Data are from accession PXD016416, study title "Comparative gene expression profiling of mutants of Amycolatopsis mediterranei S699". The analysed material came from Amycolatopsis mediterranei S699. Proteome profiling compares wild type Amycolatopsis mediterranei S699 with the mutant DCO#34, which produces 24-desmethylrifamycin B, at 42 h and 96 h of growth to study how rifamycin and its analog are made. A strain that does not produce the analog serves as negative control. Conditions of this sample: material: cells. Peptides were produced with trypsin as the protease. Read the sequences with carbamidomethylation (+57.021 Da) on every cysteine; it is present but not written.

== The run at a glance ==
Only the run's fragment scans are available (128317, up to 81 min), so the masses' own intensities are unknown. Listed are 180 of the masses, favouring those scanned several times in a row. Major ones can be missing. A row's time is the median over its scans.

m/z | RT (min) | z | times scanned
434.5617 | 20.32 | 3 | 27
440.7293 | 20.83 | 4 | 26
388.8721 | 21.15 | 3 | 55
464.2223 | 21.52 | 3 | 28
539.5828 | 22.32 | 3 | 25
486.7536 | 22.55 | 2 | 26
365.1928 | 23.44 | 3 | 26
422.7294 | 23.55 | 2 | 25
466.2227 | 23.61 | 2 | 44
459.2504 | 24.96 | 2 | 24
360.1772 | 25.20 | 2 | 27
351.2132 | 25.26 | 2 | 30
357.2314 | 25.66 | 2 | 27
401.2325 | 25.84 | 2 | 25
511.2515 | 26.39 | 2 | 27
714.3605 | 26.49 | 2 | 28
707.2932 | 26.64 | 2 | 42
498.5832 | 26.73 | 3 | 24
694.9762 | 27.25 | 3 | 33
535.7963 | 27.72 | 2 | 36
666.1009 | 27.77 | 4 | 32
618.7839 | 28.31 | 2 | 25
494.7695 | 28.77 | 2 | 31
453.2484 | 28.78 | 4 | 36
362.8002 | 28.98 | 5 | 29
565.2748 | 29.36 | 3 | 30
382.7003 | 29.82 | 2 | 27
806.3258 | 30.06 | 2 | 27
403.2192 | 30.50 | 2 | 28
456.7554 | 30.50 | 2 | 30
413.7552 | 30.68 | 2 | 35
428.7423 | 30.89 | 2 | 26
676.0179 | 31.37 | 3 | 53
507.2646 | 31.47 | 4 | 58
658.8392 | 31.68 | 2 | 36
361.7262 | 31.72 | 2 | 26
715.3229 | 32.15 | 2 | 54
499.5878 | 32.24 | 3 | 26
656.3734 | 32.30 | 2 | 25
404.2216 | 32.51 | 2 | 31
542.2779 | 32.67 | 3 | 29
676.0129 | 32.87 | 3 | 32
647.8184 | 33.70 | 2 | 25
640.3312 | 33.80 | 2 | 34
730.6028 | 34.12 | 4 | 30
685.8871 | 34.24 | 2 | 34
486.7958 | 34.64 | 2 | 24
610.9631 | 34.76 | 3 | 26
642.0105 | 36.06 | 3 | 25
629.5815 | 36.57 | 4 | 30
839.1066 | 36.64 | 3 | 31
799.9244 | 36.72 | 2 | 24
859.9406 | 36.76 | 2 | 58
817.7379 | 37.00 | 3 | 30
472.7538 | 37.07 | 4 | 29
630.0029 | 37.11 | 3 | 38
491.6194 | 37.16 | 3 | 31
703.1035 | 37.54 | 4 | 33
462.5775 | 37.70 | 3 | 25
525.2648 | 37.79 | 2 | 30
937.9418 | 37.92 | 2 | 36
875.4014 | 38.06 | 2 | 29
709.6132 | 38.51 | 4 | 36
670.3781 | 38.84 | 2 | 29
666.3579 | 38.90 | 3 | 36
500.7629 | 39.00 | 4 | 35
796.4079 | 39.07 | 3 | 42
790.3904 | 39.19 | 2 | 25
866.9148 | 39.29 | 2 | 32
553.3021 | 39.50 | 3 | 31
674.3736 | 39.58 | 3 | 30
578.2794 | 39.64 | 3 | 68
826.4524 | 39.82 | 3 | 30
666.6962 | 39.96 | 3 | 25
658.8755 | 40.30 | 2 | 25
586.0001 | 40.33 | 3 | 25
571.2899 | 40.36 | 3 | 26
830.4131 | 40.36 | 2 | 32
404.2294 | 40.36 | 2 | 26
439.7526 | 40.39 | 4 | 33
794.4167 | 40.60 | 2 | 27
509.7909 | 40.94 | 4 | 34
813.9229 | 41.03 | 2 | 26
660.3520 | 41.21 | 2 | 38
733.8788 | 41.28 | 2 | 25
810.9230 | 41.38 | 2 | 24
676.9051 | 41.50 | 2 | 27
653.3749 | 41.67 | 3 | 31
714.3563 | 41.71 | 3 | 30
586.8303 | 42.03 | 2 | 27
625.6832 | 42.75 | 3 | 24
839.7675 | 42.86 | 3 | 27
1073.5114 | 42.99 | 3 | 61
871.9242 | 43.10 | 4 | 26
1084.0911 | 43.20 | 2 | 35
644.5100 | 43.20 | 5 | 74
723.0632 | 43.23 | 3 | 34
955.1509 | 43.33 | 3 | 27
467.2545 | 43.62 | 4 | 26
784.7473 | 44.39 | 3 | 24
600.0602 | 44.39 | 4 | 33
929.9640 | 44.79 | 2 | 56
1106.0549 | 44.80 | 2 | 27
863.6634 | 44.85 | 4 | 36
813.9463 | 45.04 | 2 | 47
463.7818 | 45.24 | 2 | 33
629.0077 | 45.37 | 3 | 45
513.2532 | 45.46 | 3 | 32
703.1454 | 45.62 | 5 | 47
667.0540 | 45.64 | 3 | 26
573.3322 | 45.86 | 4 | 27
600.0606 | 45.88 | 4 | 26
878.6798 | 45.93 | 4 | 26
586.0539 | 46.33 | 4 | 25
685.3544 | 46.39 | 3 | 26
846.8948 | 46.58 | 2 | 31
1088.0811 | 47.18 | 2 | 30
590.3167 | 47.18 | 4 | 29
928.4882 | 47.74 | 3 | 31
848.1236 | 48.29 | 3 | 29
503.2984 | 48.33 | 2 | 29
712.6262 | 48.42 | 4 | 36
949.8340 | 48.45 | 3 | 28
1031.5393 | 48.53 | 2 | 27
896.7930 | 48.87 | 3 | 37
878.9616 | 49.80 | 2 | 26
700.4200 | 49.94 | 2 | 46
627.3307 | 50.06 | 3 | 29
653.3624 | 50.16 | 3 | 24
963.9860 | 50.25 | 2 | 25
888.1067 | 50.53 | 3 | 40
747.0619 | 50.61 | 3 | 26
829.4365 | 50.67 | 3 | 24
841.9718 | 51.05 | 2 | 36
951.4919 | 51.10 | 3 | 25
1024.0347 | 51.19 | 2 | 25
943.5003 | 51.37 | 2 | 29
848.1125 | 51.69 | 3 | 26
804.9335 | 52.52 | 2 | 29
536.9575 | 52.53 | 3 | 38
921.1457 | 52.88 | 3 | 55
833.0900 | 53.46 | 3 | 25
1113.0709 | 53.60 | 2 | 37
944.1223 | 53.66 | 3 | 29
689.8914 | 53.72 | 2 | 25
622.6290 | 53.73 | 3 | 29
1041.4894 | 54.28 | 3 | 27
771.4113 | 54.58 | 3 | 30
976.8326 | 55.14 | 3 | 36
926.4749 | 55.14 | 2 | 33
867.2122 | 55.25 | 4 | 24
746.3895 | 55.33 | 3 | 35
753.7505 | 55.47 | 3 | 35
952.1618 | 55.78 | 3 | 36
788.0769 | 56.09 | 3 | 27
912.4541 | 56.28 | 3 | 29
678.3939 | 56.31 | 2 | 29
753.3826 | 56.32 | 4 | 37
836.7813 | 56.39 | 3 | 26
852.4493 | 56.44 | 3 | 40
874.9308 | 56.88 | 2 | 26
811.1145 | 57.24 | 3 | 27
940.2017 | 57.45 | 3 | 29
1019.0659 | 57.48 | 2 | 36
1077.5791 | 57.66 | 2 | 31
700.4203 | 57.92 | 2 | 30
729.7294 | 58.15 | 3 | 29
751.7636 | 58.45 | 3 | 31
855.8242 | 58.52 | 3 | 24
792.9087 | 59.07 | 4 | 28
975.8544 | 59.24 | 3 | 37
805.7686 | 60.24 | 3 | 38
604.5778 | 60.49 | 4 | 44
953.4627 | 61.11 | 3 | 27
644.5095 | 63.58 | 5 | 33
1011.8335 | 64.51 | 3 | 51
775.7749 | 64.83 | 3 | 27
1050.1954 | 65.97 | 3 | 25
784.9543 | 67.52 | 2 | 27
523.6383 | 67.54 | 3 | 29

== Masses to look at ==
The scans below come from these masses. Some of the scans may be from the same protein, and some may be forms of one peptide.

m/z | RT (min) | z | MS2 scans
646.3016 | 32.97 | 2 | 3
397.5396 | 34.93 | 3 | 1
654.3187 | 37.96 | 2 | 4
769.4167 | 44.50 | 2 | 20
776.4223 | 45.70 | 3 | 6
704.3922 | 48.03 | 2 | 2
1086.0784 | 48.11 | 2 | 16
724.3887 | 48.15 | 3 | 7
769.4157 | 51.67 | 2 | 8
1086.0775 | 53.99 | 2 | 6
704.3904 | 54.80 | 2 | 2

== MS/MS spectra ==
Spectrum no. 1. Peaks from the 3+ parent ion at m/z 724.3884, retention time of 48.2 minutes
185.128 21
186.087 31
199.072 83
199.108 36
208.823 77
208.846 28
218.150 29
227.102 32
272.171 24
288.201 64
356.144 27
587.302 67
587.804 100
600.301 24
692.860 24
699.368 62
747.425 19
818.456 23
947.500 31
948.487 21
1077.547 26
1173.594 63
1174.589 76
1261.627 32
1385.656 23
Sequence: LADTGAAVVLSPEEATSEVIAK
Confidence in the match: probable
Protein: DNTP-hexose glycosyl transferase (RAM_03265, A0A9R0NR83)
Peak labels:
185.128 21 b2
186.087 31 unknown
199.072 83 unknown
199.108 36 unknown
208.823 77 unknown
208.846 28 unknown
218.150 29 y2
227.102 32 unknown
272.171 24 unknown
288.201 64 unknown
356.144 27 internal-PEE
587.302 67 y11²⁺
587.804 100 unknown
600.301 24 b7
692.860 24 unknown
699.368 62 b8
747.425 19 y7
818.456 23 y8
947.500 31 y9
948.487 21 unknown
1077.547 26 unknown
1173.594 63 y11
1174.589 76 y11 iso1
1261.627 32 unknown
1385.656 23 unknown

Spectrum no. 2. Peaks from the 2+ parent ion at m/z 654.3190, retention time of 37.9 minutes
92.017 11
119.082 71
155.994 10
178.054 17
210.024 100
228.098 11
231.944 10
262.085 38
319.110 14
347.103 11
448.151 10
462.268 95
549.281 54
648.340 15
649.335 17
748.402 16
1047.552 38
Sequence: TCGELVADPAFK
Confidence in the match: probable
Protein: DNTP-hexose glycosyl transferase (RAM_03265, A0A9R0NR83)
Peak labels:
92.017 11 unknown
119.082 71 unknown
155.994 10 unknown
178.054 17 unknown
210.024 100 unknown
228.098 11 unknown
231.944 10 unknown
262.085 38 b2
319.110 14 b3
347.103 11 internal-CGE
448.151 10 b4
462.268 95 y4
549.281 54 unknown
648.340 15 y6
649.335 17 unknown
748.402 16 unknown
1047.552 38 unknown

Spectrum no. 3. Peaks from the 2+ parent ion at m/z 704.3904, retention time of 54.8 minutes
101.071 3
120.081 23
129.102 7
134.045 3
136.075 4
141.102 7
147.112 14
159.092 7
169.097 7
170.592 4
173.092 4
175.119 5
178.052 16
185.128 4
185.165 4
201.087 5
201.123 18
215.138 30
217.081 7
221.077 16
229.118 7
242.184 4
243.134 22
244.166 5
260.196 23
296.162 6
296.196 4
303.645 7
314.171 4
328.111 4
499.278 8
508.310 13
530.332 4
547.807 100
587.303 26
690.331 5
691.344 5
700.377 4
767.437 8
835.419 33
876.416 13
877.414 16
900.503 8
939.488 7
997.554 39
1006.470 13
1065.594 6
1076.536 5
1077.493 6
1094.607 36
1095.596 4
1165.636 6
Sequence: EIAPPSLLPDDLK
Confidence in the match: confident
Protein: DNTP-hexose glycosyl transferase (RAM_03265, A0A9R0NR83)
Peak labels:
101.071 3 unknown
120.081 23 unknown
129.102 7 y1-H2O
134.045 3 unknown
136.075 4 unknown
141.102 7 internal-AP-CO
147.112 14 y1
159.092 7 unknown
169.097 7 internal-AP
170.592 4 unknown
173.092 4 unknown
175.119 5 unknown
178.052 16 unknown
185.128 4 internal-IA
185.165 4 unknown
201.087 5 unknown
201.123 18 internal-SL
215.138 30 a2
217.081 7 unknown
221.077 16 unknown
229.118 7 internal-DL
242.184 4 y2-H2O
243.134 22 b2
244.166 5 unknown
260.196 23 y2
296.162 6 b3-H2O
296.196 4 unknown
303.645 7 unknown
314.171 4 b3
328.111 4 internal-PDD
499.278 8 y9²⁺
508.310 13 internal-PPSLL
530.332 4 unknown
547.807 100 y10²⁺
587.303 26 y5
690.331 5 unknown
691.344 5 unknown
700.377 4 unknown
767.437 8 unknown
835.419 33 unknown
876.416 13 unknown
877.414 16 unknown
900.503 8 y8
939.488 7 unknown
997.554 39 y9
1006.470 13 unknown
1065.594 6 unknown
1076.536 5 unknown
1077.493 6 unknown
1094.607 36 y10
1095.596 4 unknown
1165.636 6 y11

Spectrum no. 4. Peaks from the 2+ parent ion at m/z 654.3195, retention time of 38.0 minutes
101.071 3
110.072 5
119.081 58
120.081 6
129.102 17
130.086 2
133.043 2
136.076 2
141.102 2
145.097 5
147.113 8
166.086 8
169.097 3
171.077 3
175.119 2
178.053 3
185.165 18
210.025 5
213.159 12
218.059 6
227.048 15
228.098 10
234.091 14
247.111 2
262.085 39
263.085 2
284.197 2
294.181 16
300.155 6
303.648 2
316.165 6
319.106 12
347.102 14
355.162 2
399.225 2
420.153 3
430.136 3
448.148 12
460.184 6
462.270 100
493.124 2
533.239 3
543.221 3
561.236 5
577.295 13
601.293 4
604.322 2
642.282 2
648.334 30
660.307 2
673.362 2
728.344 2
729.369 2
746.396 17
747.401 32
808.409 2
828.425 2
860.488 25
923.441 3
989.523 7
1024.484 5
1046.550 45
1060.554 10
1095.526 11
Same precursor as scan 2 and at about the same time. Recurring here: that scan's b2, b3, b4, y4 and y6.
Sequence: TCGELVADPAFK
Confidence in the match: confident
Protein: DNTP-hexose glycosyl transferase (RAM_03265, A0A9R0NR83)
Peak labels:
101.071 3 unknown
110.072 5 unknown
119.081 58 unknown
120.081 6 imm F
129.102 17 y1-H2O
130.086 2 y1-NH3
133.043 2 imm C(cam)
136.076 2 unknown
141.102 2 internal-PA-CO
145.097 5 unknown
147.113 8 y1
166.086 8 unknown
169.097 3 internal-PA
171.077 3 unknown
175.119 2 unknown
178.053 3 unknown
185.165 18 internal-LV-CO
210.025 5 unknown
213.159 12 internal-LV
218.059 6 internal-CG
227.048 15 unknown
228.098 10 unknown
234.091 14 a2
247.111 2 unknown
262.085 39 b2
263.085 2 unknown
284.197 2 internal-LVA
294.181 16 y2
300.155 6 internal-GEL
303.648 2 unknown
316.165 6 internal-PAF
319.106 12 b3
347.102 14 internal-CGE
355.162 2 internal-ADPA
399.225 2 internal-GELV
420.153 3 a4
430.136 3 b4-H2O
448.148 12 b4
460.184 6 internal-CGEL
462.270 100 y4
493.124 2 unknown
533.239 3 a5
543.221 3 b5-H2O
561.236 5 b5
577.295 13 y5
601.293 4 unknown
604.322 2 unknown
642.282 2 b6-H2O
648.334 30 y6
660.307 2 b6
673.362 2 unknown
728.344 2 unknown
729.369 2 unknown
746.396 17 unknown
747.401 32 y7
808.409 2 unknown
828.425 2 unknown
860.488 25 y8
923.441 3 unknown
989.523 7 y9
1024.484 5 unknown
1046.550 45 y10
1060.554 10 unknown
1095.526 11 unknown

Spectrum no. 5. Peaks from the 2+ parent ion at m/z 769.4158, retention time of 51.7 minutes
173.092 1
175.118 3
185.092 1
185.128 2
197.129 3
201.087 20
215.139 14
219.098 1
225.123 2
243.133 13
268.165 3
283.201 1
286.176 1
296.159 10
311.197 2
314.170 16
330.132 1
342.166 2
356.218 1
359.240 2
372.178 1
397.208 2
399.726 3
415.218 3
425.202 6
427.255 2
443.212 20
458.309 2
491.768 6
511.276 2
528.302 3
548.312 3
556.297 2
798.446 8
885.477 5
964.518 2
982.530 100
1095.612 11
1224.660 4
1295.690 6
Sequence: EIAELPSPNEVALR
Confidence in the match: confident
Protein: DNTP-hexose glycosyl transferase (RAM_03265, A0A9R0NR83)
Peak labels:
173.092 1 internal-AE-CO
175.118 3 y1
185.092 1 internal-PS
185.128 2 internal-IA
197.129 3 unknown
201.087 20 internal-AE
215.139 14 a2
219.098 1 unknown
225.123 2 b2-H2O
243.133 13 b2
268.165 3 unknown
283.201 1 unknown
286.176 1 a3
296.159 10 b3-H2O
311.197 2 unknown
314.170 16 b3
330.132 1 unknown
342.166 2 unknown
356.218 1 unknown
359.240 2 y3
372.178 1 unknown
397.208 2 unknown
399.726 3 y7²⁺
415.218 3 a4
425.202 6 b4-H2O
427.255 2 internal-IAEL
443.212 20 b4
458.309 2 y4
491.768 6 y9²⁺
511.276 2 unknown
528.302 3 a5
548.312 3 y10²⁺
556.297 2 b5
798.446 8 y7
885.477 5 y8
964.518 2 y9-H2O
982.530 100 y9
1095.612 11 y10
1224.660 4 y11
1295.690 6 y12

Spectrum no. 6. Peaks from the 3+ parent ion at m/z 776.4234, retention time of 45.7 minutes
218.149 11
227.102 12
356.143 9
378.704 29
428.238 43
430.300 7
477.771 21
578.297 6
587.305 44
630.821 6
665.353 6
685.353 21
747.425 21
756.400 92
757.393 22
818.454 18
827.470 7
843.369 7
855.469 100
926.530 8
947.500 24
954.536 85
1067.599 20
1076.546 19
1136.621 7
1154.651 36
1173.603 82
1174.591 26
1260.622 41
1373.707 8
Compared with scan 1, the neutral mass is about 156.10 Da heavier. The peaks in common include that scan's y2, y7, y8, y9, y11 and y11²⁺. Moved by the same mass: that scan's b7 to 756.400 (b8 here), b8 to 855.469 (b9 here).
Sequence: RLADTGAAVVLSPEEATSEVIAK
Confidence in the match: confident
Protein: DNTP-hexose glycosyl transferase (RAM_03265, A0A9R0NR83)
Peak labels:
218.149 11 y2
227.102 12 internal-PE
356.143 9 internal-PEE
378.704 29 b8²⁺
428.238 43 b9²⁺
430.300 7 y4
477.771 21 b10²⁺
578.297 6 y11-H2O²⁺
587.305 44 y11²⁺
630.821 6 y12²⁺
665.353 6 unknown
685.353 21 b7
747.425 21 y7
756.400 92 b8
757.393 22 unknown
818.454 18 y8
827.470 7 a9
843.369 7 unknown
855.469 100 b9
926.530 8 unknown
947.500 24 y9
954.536 85 b10
1067.599 20 unknown
1076.546 19 y10
1136.621 7 unknown
1154.651 36 b12
1173.603 82 y11
1174.591 26 unknown
1260.622 41 y12
1373.707 8 y13

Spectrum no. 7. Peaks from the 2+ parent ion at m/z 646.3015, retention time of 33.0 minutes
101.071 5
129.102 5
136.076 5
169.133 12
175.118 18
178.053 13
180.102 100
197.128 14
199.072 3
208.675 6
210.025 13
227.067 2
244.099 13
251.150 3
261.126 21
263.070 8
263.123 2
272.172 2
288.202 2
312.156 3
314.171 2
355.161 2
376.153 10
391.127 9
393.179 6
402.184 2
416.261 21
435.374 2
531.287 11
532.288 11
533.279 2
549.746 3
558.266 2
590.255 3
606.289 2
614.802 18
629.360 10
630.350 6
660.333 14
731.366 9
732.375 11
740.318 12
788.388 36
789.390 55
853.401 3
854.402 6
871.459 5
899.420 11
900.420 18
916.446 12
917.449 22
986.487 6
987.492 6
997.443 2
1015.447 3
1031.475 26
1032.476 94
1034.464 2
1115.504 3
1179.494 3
Sequence: LM(ox)DQGAEDQLR
Confidence in the match: confident
Protein: DNTP-hexose glycosyl transferase (RAM_03265, A0A9R0NR83)
Peak labels:
101.071 5 imm Q
129.102 5 unknown
136.076 5 unknown
169.133 12 unknown
175.118 18 y1
178.053 13 unknown
180.102 100 unknown
197.128 14 b2-CH4SO
199.072 3 unknown
208.675 6 unknown
210.025 13 unknown
227.067 2 unknown
244.099 13 unknown
251.150 3 unknown
261.126 21 b2
263.070 8 unknown
263.123 2 unknown
272.172 2 unknown
288.202 2 y2
312.156 3 b3-CH4SO
314.171 2 unknown
355.161 2 unknown
376.153 10 b3
391.127 9 internal-M(ox)DQ
393.179 6 unknown
402.184 2 unknown
416.261 21 y3
435.374 2 unknown
531.287 11 y4
532.288 11 unknown
533.279 2 unknown
549.746 3 unknown
558.266 2 unknown
590.255 3 unknown
606.289 2 unknown
614.802 18 unknown
629.360 10 unknown
630.350 6 unknown
660.333 14 y5
731.366 9 y6
732.375 11 unknown
740.318 12 unknown
788.388 36 y7
789.390 55 unknown
853.401 3 unknown
854.402 6 unknown
871.459 5 unknown
899.420 11 y8-NH3
900.420 18 unknown
916.446 12 y8
917.449 22 unknown
986.487 6 unknown
987.492 6 unknown
997.443 2 unknown
1015.447 3 unknown
1031.475 26 y9
1032.476 94 unknown
1034.464 2 unknown
1115.504 3 unknown
1179.494 3 unknown

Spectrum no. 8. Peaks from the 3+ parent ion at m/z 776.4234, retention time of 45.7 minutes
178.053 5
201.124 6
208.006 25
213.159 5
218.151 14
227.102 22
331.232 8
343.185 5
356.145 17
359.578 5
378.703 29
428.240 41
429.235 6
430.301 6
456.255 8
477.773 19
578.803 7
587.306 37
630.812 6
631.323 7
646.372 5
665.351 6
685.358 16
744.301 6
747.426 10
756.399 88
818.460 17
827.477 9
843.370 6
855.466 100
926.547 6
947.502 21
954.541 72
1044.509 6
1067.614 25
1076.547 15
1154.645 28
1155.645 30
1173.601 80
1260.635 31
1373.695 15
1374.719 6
Same precursor as scan 6 and at about the same time. Recurring here: that scan's y8, y9, y10, y11, y11²⁺, y12, y12²⁺ and y13.
Sequence: RLADTGAAVVLSPEEATSEVIAK
Confidence in the match: confident
Protein: DNTP-hexose glycosyl transferase (RAM_03265, A0A9R0NR83)
Peak labels:
178.053 5 unknown
201.124 6 y2-NH3
208.006 25 unknown
213.159 5 internal-VL
218.151 14 y2
227.102 22 internal-PE
331.232 8 y3
343.185 5 b7²⁺
356.145 17 internal-PEE
359.578 5 unknown
378.703 29 b8²⁺
428.240 41 b9²⁺
429.235 6 internal-SEVI
430.301 6 y4
456.255 8 b4
477.773 19 b10²⁺
578.803 7 unknown
587.306 37 y11²⁺
630.812 6 y12²⁺
631.323 7 unknown
646.372 5 y6
665.351 6 unknown
685.358 16 b7
744.301 6 unknown
747.426 10 y7
756.399 88 b8
818.460 17 y8
827.477 9 a9
843.370 6 unknown
855.466 100 b9
926.547 6 unknown
947.502 21 y9
954.541 72 b10
1044.509 6 unknown
1067.614 25 b11
1076.547 15 y10
1154.645 28 b12
1155.645 30 b12 iso1
1173.601 80 y11
1260.635 31 y12
1373.695 15 y13
1374.719 6 unknown

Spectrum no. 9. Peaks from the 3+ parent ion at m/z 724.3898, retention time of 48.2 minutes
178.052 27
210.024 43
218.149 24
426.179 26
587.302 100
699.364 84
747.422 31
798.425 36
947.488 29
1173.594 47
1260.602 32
The same precursor as scan 1 and at about the same time. Recurring here: scan 1's b8, y2, y7, y11 and y11²⁺.
Sequence: LADTGAAVVLSPEEATSEVIAK
Confidence in the match: probable
Protein: DNTP-hexose glycosyl transferase (RAM_03265, A0A9R0NR83)
Peak labels:
178.052 27 unknown
210.024 43 unknown
218.149 24 y2
426.179 26 unknown
587.302 100 y11²⁺
699.364 84 b8
747.422 31 y7
798.425 36 b9
947.488 29 unknown
1173.594 47 y11
1260.602 32 unknown

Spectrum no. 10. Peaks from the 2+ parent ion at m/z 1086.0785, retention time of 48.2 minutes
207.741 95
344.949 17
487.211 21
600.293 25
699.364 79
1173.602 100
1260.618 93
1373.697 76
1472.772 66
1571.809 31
The same neutral mass as scan 1, at another charge and at about the same time. Recurring here: scan 1's b7, b8 and y11.
Sequence: LADTGAAVVLSPEEATSEVIAK
Confidence in the match: possible
Protein: DNTP-hexose glycosyl transferase (RAM_03265, A0A9R0NR83), if the peptide is right
Peak labels:
207.741 95 unknown
344.949 17 unknown
487.211 21 unknown
600.293 25 b7
699.364 79 b8
1173.602 100 y11
1260.618 93 y12
1373.697 76 y13
1472.772 66 y14
1571.809 31 unknown

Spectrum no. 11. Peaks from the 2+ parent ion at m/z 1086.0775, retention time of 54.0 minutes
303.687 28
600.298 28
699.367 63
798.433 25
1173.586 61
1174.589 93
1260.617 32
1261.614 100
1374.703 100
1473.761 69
Same neutral mass as scan 1, at another charge, but 6 min later. The peaks in common include that scan's b7, b8 and y11.
Sequence: LADTGAAVVLSPEEATSEVIAK
Confidence in the match: possible
Protein: DNTP-hexose glycosyl transferase (RAM_03265, A0A9R0NR83), if the peptide is right
Peak labels:
303.687 28 unknown
600.298 28 b7
699.367 63 b8
798.433 25 b9
1173.586 61 y11
1174.589 93 unknown
1260.617 32 y12
1261.614 100 unknown
1374.703 100 unknown
1473.761 69 unknown

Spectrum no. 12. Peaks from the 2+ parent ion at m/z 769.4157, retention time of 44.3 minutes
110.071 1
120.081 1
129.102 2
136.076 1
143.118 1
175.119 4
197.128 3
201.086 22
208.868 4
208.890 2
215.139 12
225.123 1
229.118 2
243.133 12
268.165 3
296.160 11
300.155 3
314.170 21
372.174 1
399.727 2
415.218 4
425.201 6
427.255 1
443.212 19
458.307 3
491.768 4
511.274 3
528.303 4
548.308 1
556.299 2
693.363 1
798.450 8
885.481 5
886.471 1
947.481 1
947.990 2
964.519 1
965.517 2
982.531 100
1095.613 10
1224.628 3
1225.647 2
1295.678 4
Same precursor as scan 5, but 7 min earlier. Recurring here: scan 5's y4, y7, y7²⁺, y8, y9, y9²⁺, y10 and y10²⁺.
Sequence: EIAELPSPNEVALR
Confidence in the match: confident
Protein: DNTP-hexose glycosyl transferase (RAM_03265, A0A9R0NR83)
Peak labels:
110.071 1 unknown
120.081 1 unknown
129.102 2 unknown
136.076 1 unknown
143.118 1 unknown
175.119 4 y1
197.128 3 unknown
201.086 22 internal-AE
208.868 4 unknown
208.890 2 unknown
215.139 12 a2
225.123 1 b2-H2O
229.118 2 internal-EV
243.133 12 b2
268.165 3 unknown
296.160 11 b3-H2O
300.155 3 internal-EVA
314.170 21 b3
372.174 1 unknown
399.727 2 y7²⁺
415.218 4 a4
425.201 6 b4-H2O
427.255 1 internal-IAEL
443.212 19 b4
458.307 3 y4
491.768 4 y9²⁺
511.274 3 unknown
528.303 4 a5
548.308 1 y10²⁺
556.299 2 b5
693.363 1 unknown
798.450 8 y7
885.481 5 y8
886.471 1 unknown
947.481 1 unknown
947.990 2 unknown
964.519 1 y9-H2O
965.517 2 y9-H2O iso1
982.531 100 y9
1095.613 10 y10
1224.628 3 unknown
1225.647 2 unknown
1295.678 4 unknown

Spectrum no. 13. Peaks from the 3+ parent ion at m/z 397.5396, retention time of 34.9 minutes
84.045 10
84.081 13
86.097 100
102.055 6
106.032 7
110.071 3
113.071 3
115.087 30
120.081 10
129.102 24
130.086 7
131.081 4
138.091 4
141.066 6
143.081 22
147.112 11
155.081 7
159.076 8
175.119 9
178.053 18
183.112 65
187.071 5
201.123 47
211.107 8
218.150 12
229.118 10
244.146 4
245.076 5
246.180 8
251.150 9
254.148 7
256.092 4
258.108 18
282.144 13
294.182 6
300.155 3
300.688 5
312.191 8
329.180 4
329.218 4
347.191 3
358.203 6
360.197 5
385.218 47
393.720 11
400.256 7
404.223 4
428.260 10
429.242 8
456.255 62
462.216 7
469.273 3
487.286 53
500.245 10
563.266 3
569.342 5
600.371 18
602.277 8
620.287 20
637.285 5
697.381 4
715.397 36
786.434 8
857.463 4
Sequence: none found
Some peaks fit a peptide that may have been co-isolated: RLDAIGTDEAK/3 at m/z 396.88, with y1 147.112, y2 218.150, y3 347.191, b3 385.218, b4 456.255, y4 462.216, y5 563.266, b5 569.342, y6 620.287

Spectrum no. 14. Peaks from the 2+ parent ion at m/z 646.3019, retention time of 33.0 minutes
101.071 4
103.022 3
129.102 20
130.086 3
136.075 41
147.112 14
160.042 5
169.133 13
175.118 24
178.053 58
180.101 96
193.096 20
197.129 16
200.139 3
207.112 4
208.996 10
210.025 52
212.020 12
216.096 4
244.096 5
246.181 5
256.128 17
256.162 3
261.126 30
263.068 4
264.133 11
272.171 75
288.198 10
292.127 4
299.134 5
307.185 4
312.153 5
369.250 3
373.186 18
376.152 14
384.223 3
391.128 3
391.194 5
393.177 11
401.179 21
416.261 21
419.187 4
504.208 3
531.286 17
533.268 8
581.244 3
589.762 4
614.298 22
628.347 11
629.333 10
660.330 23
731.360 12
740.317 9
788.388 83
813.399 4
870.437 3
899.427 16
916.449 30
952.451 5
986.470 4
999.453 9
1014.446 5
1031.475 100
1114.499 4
The same precursor as scan 7 and at about the same time. Recurring here: that scan's y2, y3, y4, y5, y6, y7, y8 and y9.
Sequence: LM(ox)DQGAEDQLR
Confidence in the match: confident
Protein: DNTP-hexose glycosyl transferase (RAM_03265, A0A9R0NR83)
Peak labels:
101.071 4 imm Q
103.022 3 unknown
129.102 20 unknown
130.086 3 unknown
136.075 41 unknown
147.112 14 unknown
160.042 5 unknown
169.133 13 unknown
175.118 24 y1
178.053 58 unknown
180.101 96 unknown
193.096 20 unknown
197.129 16 b2-CH4SO
200.139 3 unknown
207.112 4 unknown
208.996 10 unknown
210.025 52 unknown
212.020 12 unknown
216.096 4 unknown
244.096 5 unknown
246.181 5 unknown
256.128 17 unknown
256.162 3 unknown
261.126 30 b2
263.068 4 unknown
264.133 11 unknown
272.171 75 unknown
288.198 10 y2
292.127 4 unknown
299.134 5 unknown
307.185 4 unknown
312.153 5 b3-CH4SO
369.250 3 unknown
373.186 18 unknown
376.152 14 b3
384.223 3 unknown
391.128 3 internal-M(ox)DQ
391.194 5 unknown
393.177 11 unknown
401.179 21 unknown
416.261 21 y3
419.187 4 unknown
504.208 3 b4
531.286 17 y4
533.268 8 unknown
581.244 3 y10-NH3²⁺
589.762 4 y10²⁺
614.298 22 prec-CH4SO²⁺
628.347 11 unknown
629.333 10 unknown
660.330 23 y5
731.360 12 y6
740.317 9 unknown
788.388 83 y7
813.399 4 unknown
870.437 3 unknown
899.427 16 y8-NH3
916.449 30 y8
952.451 5 unknown
986.470 4 unknown
999.453 9 unknown
1014.446 5 y9-NH3
1031.475 100 y9
1114.499 4 unknown

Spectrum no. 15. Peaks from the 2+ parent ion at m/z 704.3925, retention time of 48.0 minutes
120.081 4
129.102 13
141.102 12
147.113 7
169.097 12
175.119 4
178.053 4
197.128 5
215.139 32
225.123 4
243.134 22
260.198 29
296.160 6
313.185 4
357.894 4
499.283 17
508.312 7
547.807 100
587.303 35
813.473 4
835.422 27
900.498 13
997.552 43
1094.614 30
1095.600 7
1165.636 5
Same precursor as scan 3, but 7 min earlier. Shared peaks include that scan's y2, y5, y8, y9, y9²⁺, y10, y10²⁺ and y11.
Sequence: EIAPPSLLPDDLK
Confidence in the match: confident
Protein: DNTP-hexose glycosyl transferase (RAM_03265, A0A9R0NR83)
Peak labels:
120.081 4 unknown
129.102 13 y1-H2O
141.102 12 internal-AP-CO
147.113 7 y1
169.097 12 internal-AP
175.119 4 unknown
178.053 4 unknown
197.128 5 unknown
215.139 32 a2
225.123 4 b2-H2O
243.134 22 b2
260.198 29 y2
296.160 6 b3-H2O
313.185 4 unknown
357.894 4 unknown
499.283 17 y9²⁺
508.312 7 internal-PPSLL
547.807 100 y10²⁺
587.303 35 y5
813.473 4 y7
835.422 27 unknown
900.498 13 y8
997.552 43 y9
1094.614 30 y10
1095.600 7 unknown
1165.636 5 y11

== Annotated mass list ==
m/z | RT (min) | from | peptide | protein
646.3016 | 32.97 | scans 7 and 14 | LM(ox)DQGAEDQLR | DNTP-hexose glycosyl transferase (A0A9R0NR83)
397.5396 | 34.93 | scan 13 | unassigned | -
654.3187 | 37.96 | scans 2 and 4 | TCGELVADPAFK | DNTP-hexose glycosyl transferase (A0A9R0NR83)
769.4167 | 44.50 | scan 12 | EIAELPSPNEVALR | DNTP-hexose glycosyl transferase (A0A9R0NR83)
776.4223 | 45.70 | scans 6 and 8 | RLADTGAAVVLSPEEATSEVIAK | DNTP-hexose glycosyl transferase (A0A9R0NR83)
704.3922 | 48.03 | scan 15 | EIAPPSLLPDDLK | DNTP-hexose glycosyl transferase (A0A9R0NR83)
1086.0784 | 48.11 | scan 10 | LADTGAAVVLSPEEATSEVIAK (uncertain) | DNTP-hexose glycosyl transferase (A0A9R0NR83), if the peptide is right
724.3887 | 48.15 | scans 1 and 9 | LADTGAAVVLSPEEATSEVIAK | DNTP-hexose glycosyl transferase (A0A9R0NR83)
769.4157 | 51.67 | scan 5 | EIAELPSPNEVALR | DNTP-hexose glycosyl transferase (A0A9R0NR83)
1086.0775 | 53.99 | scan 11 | LADTGAAVVLSPEEATSEVIAK (uncertain) | DNTP-hexose glycosyl transferase (A0A9R0NR83), if the peptide is right
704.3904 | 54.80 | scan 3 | EIAPPSLLPDDLK | DNTP-hexose glycosyl transferase (A0A9R0NR83)

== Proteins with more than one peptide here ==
- Scans 1, 2, 3, 4, 5, 6, 7, 8, 9, 12, 14 and 15: 6 peptides of DNTP-hexose glycosyl transferase (RAM_03265, A0A9R0NR83). These scans cover residues 165-175, 194-206, 338-372 and 381-394 of its 403 residues. Scans 10 and 11 may belong here too.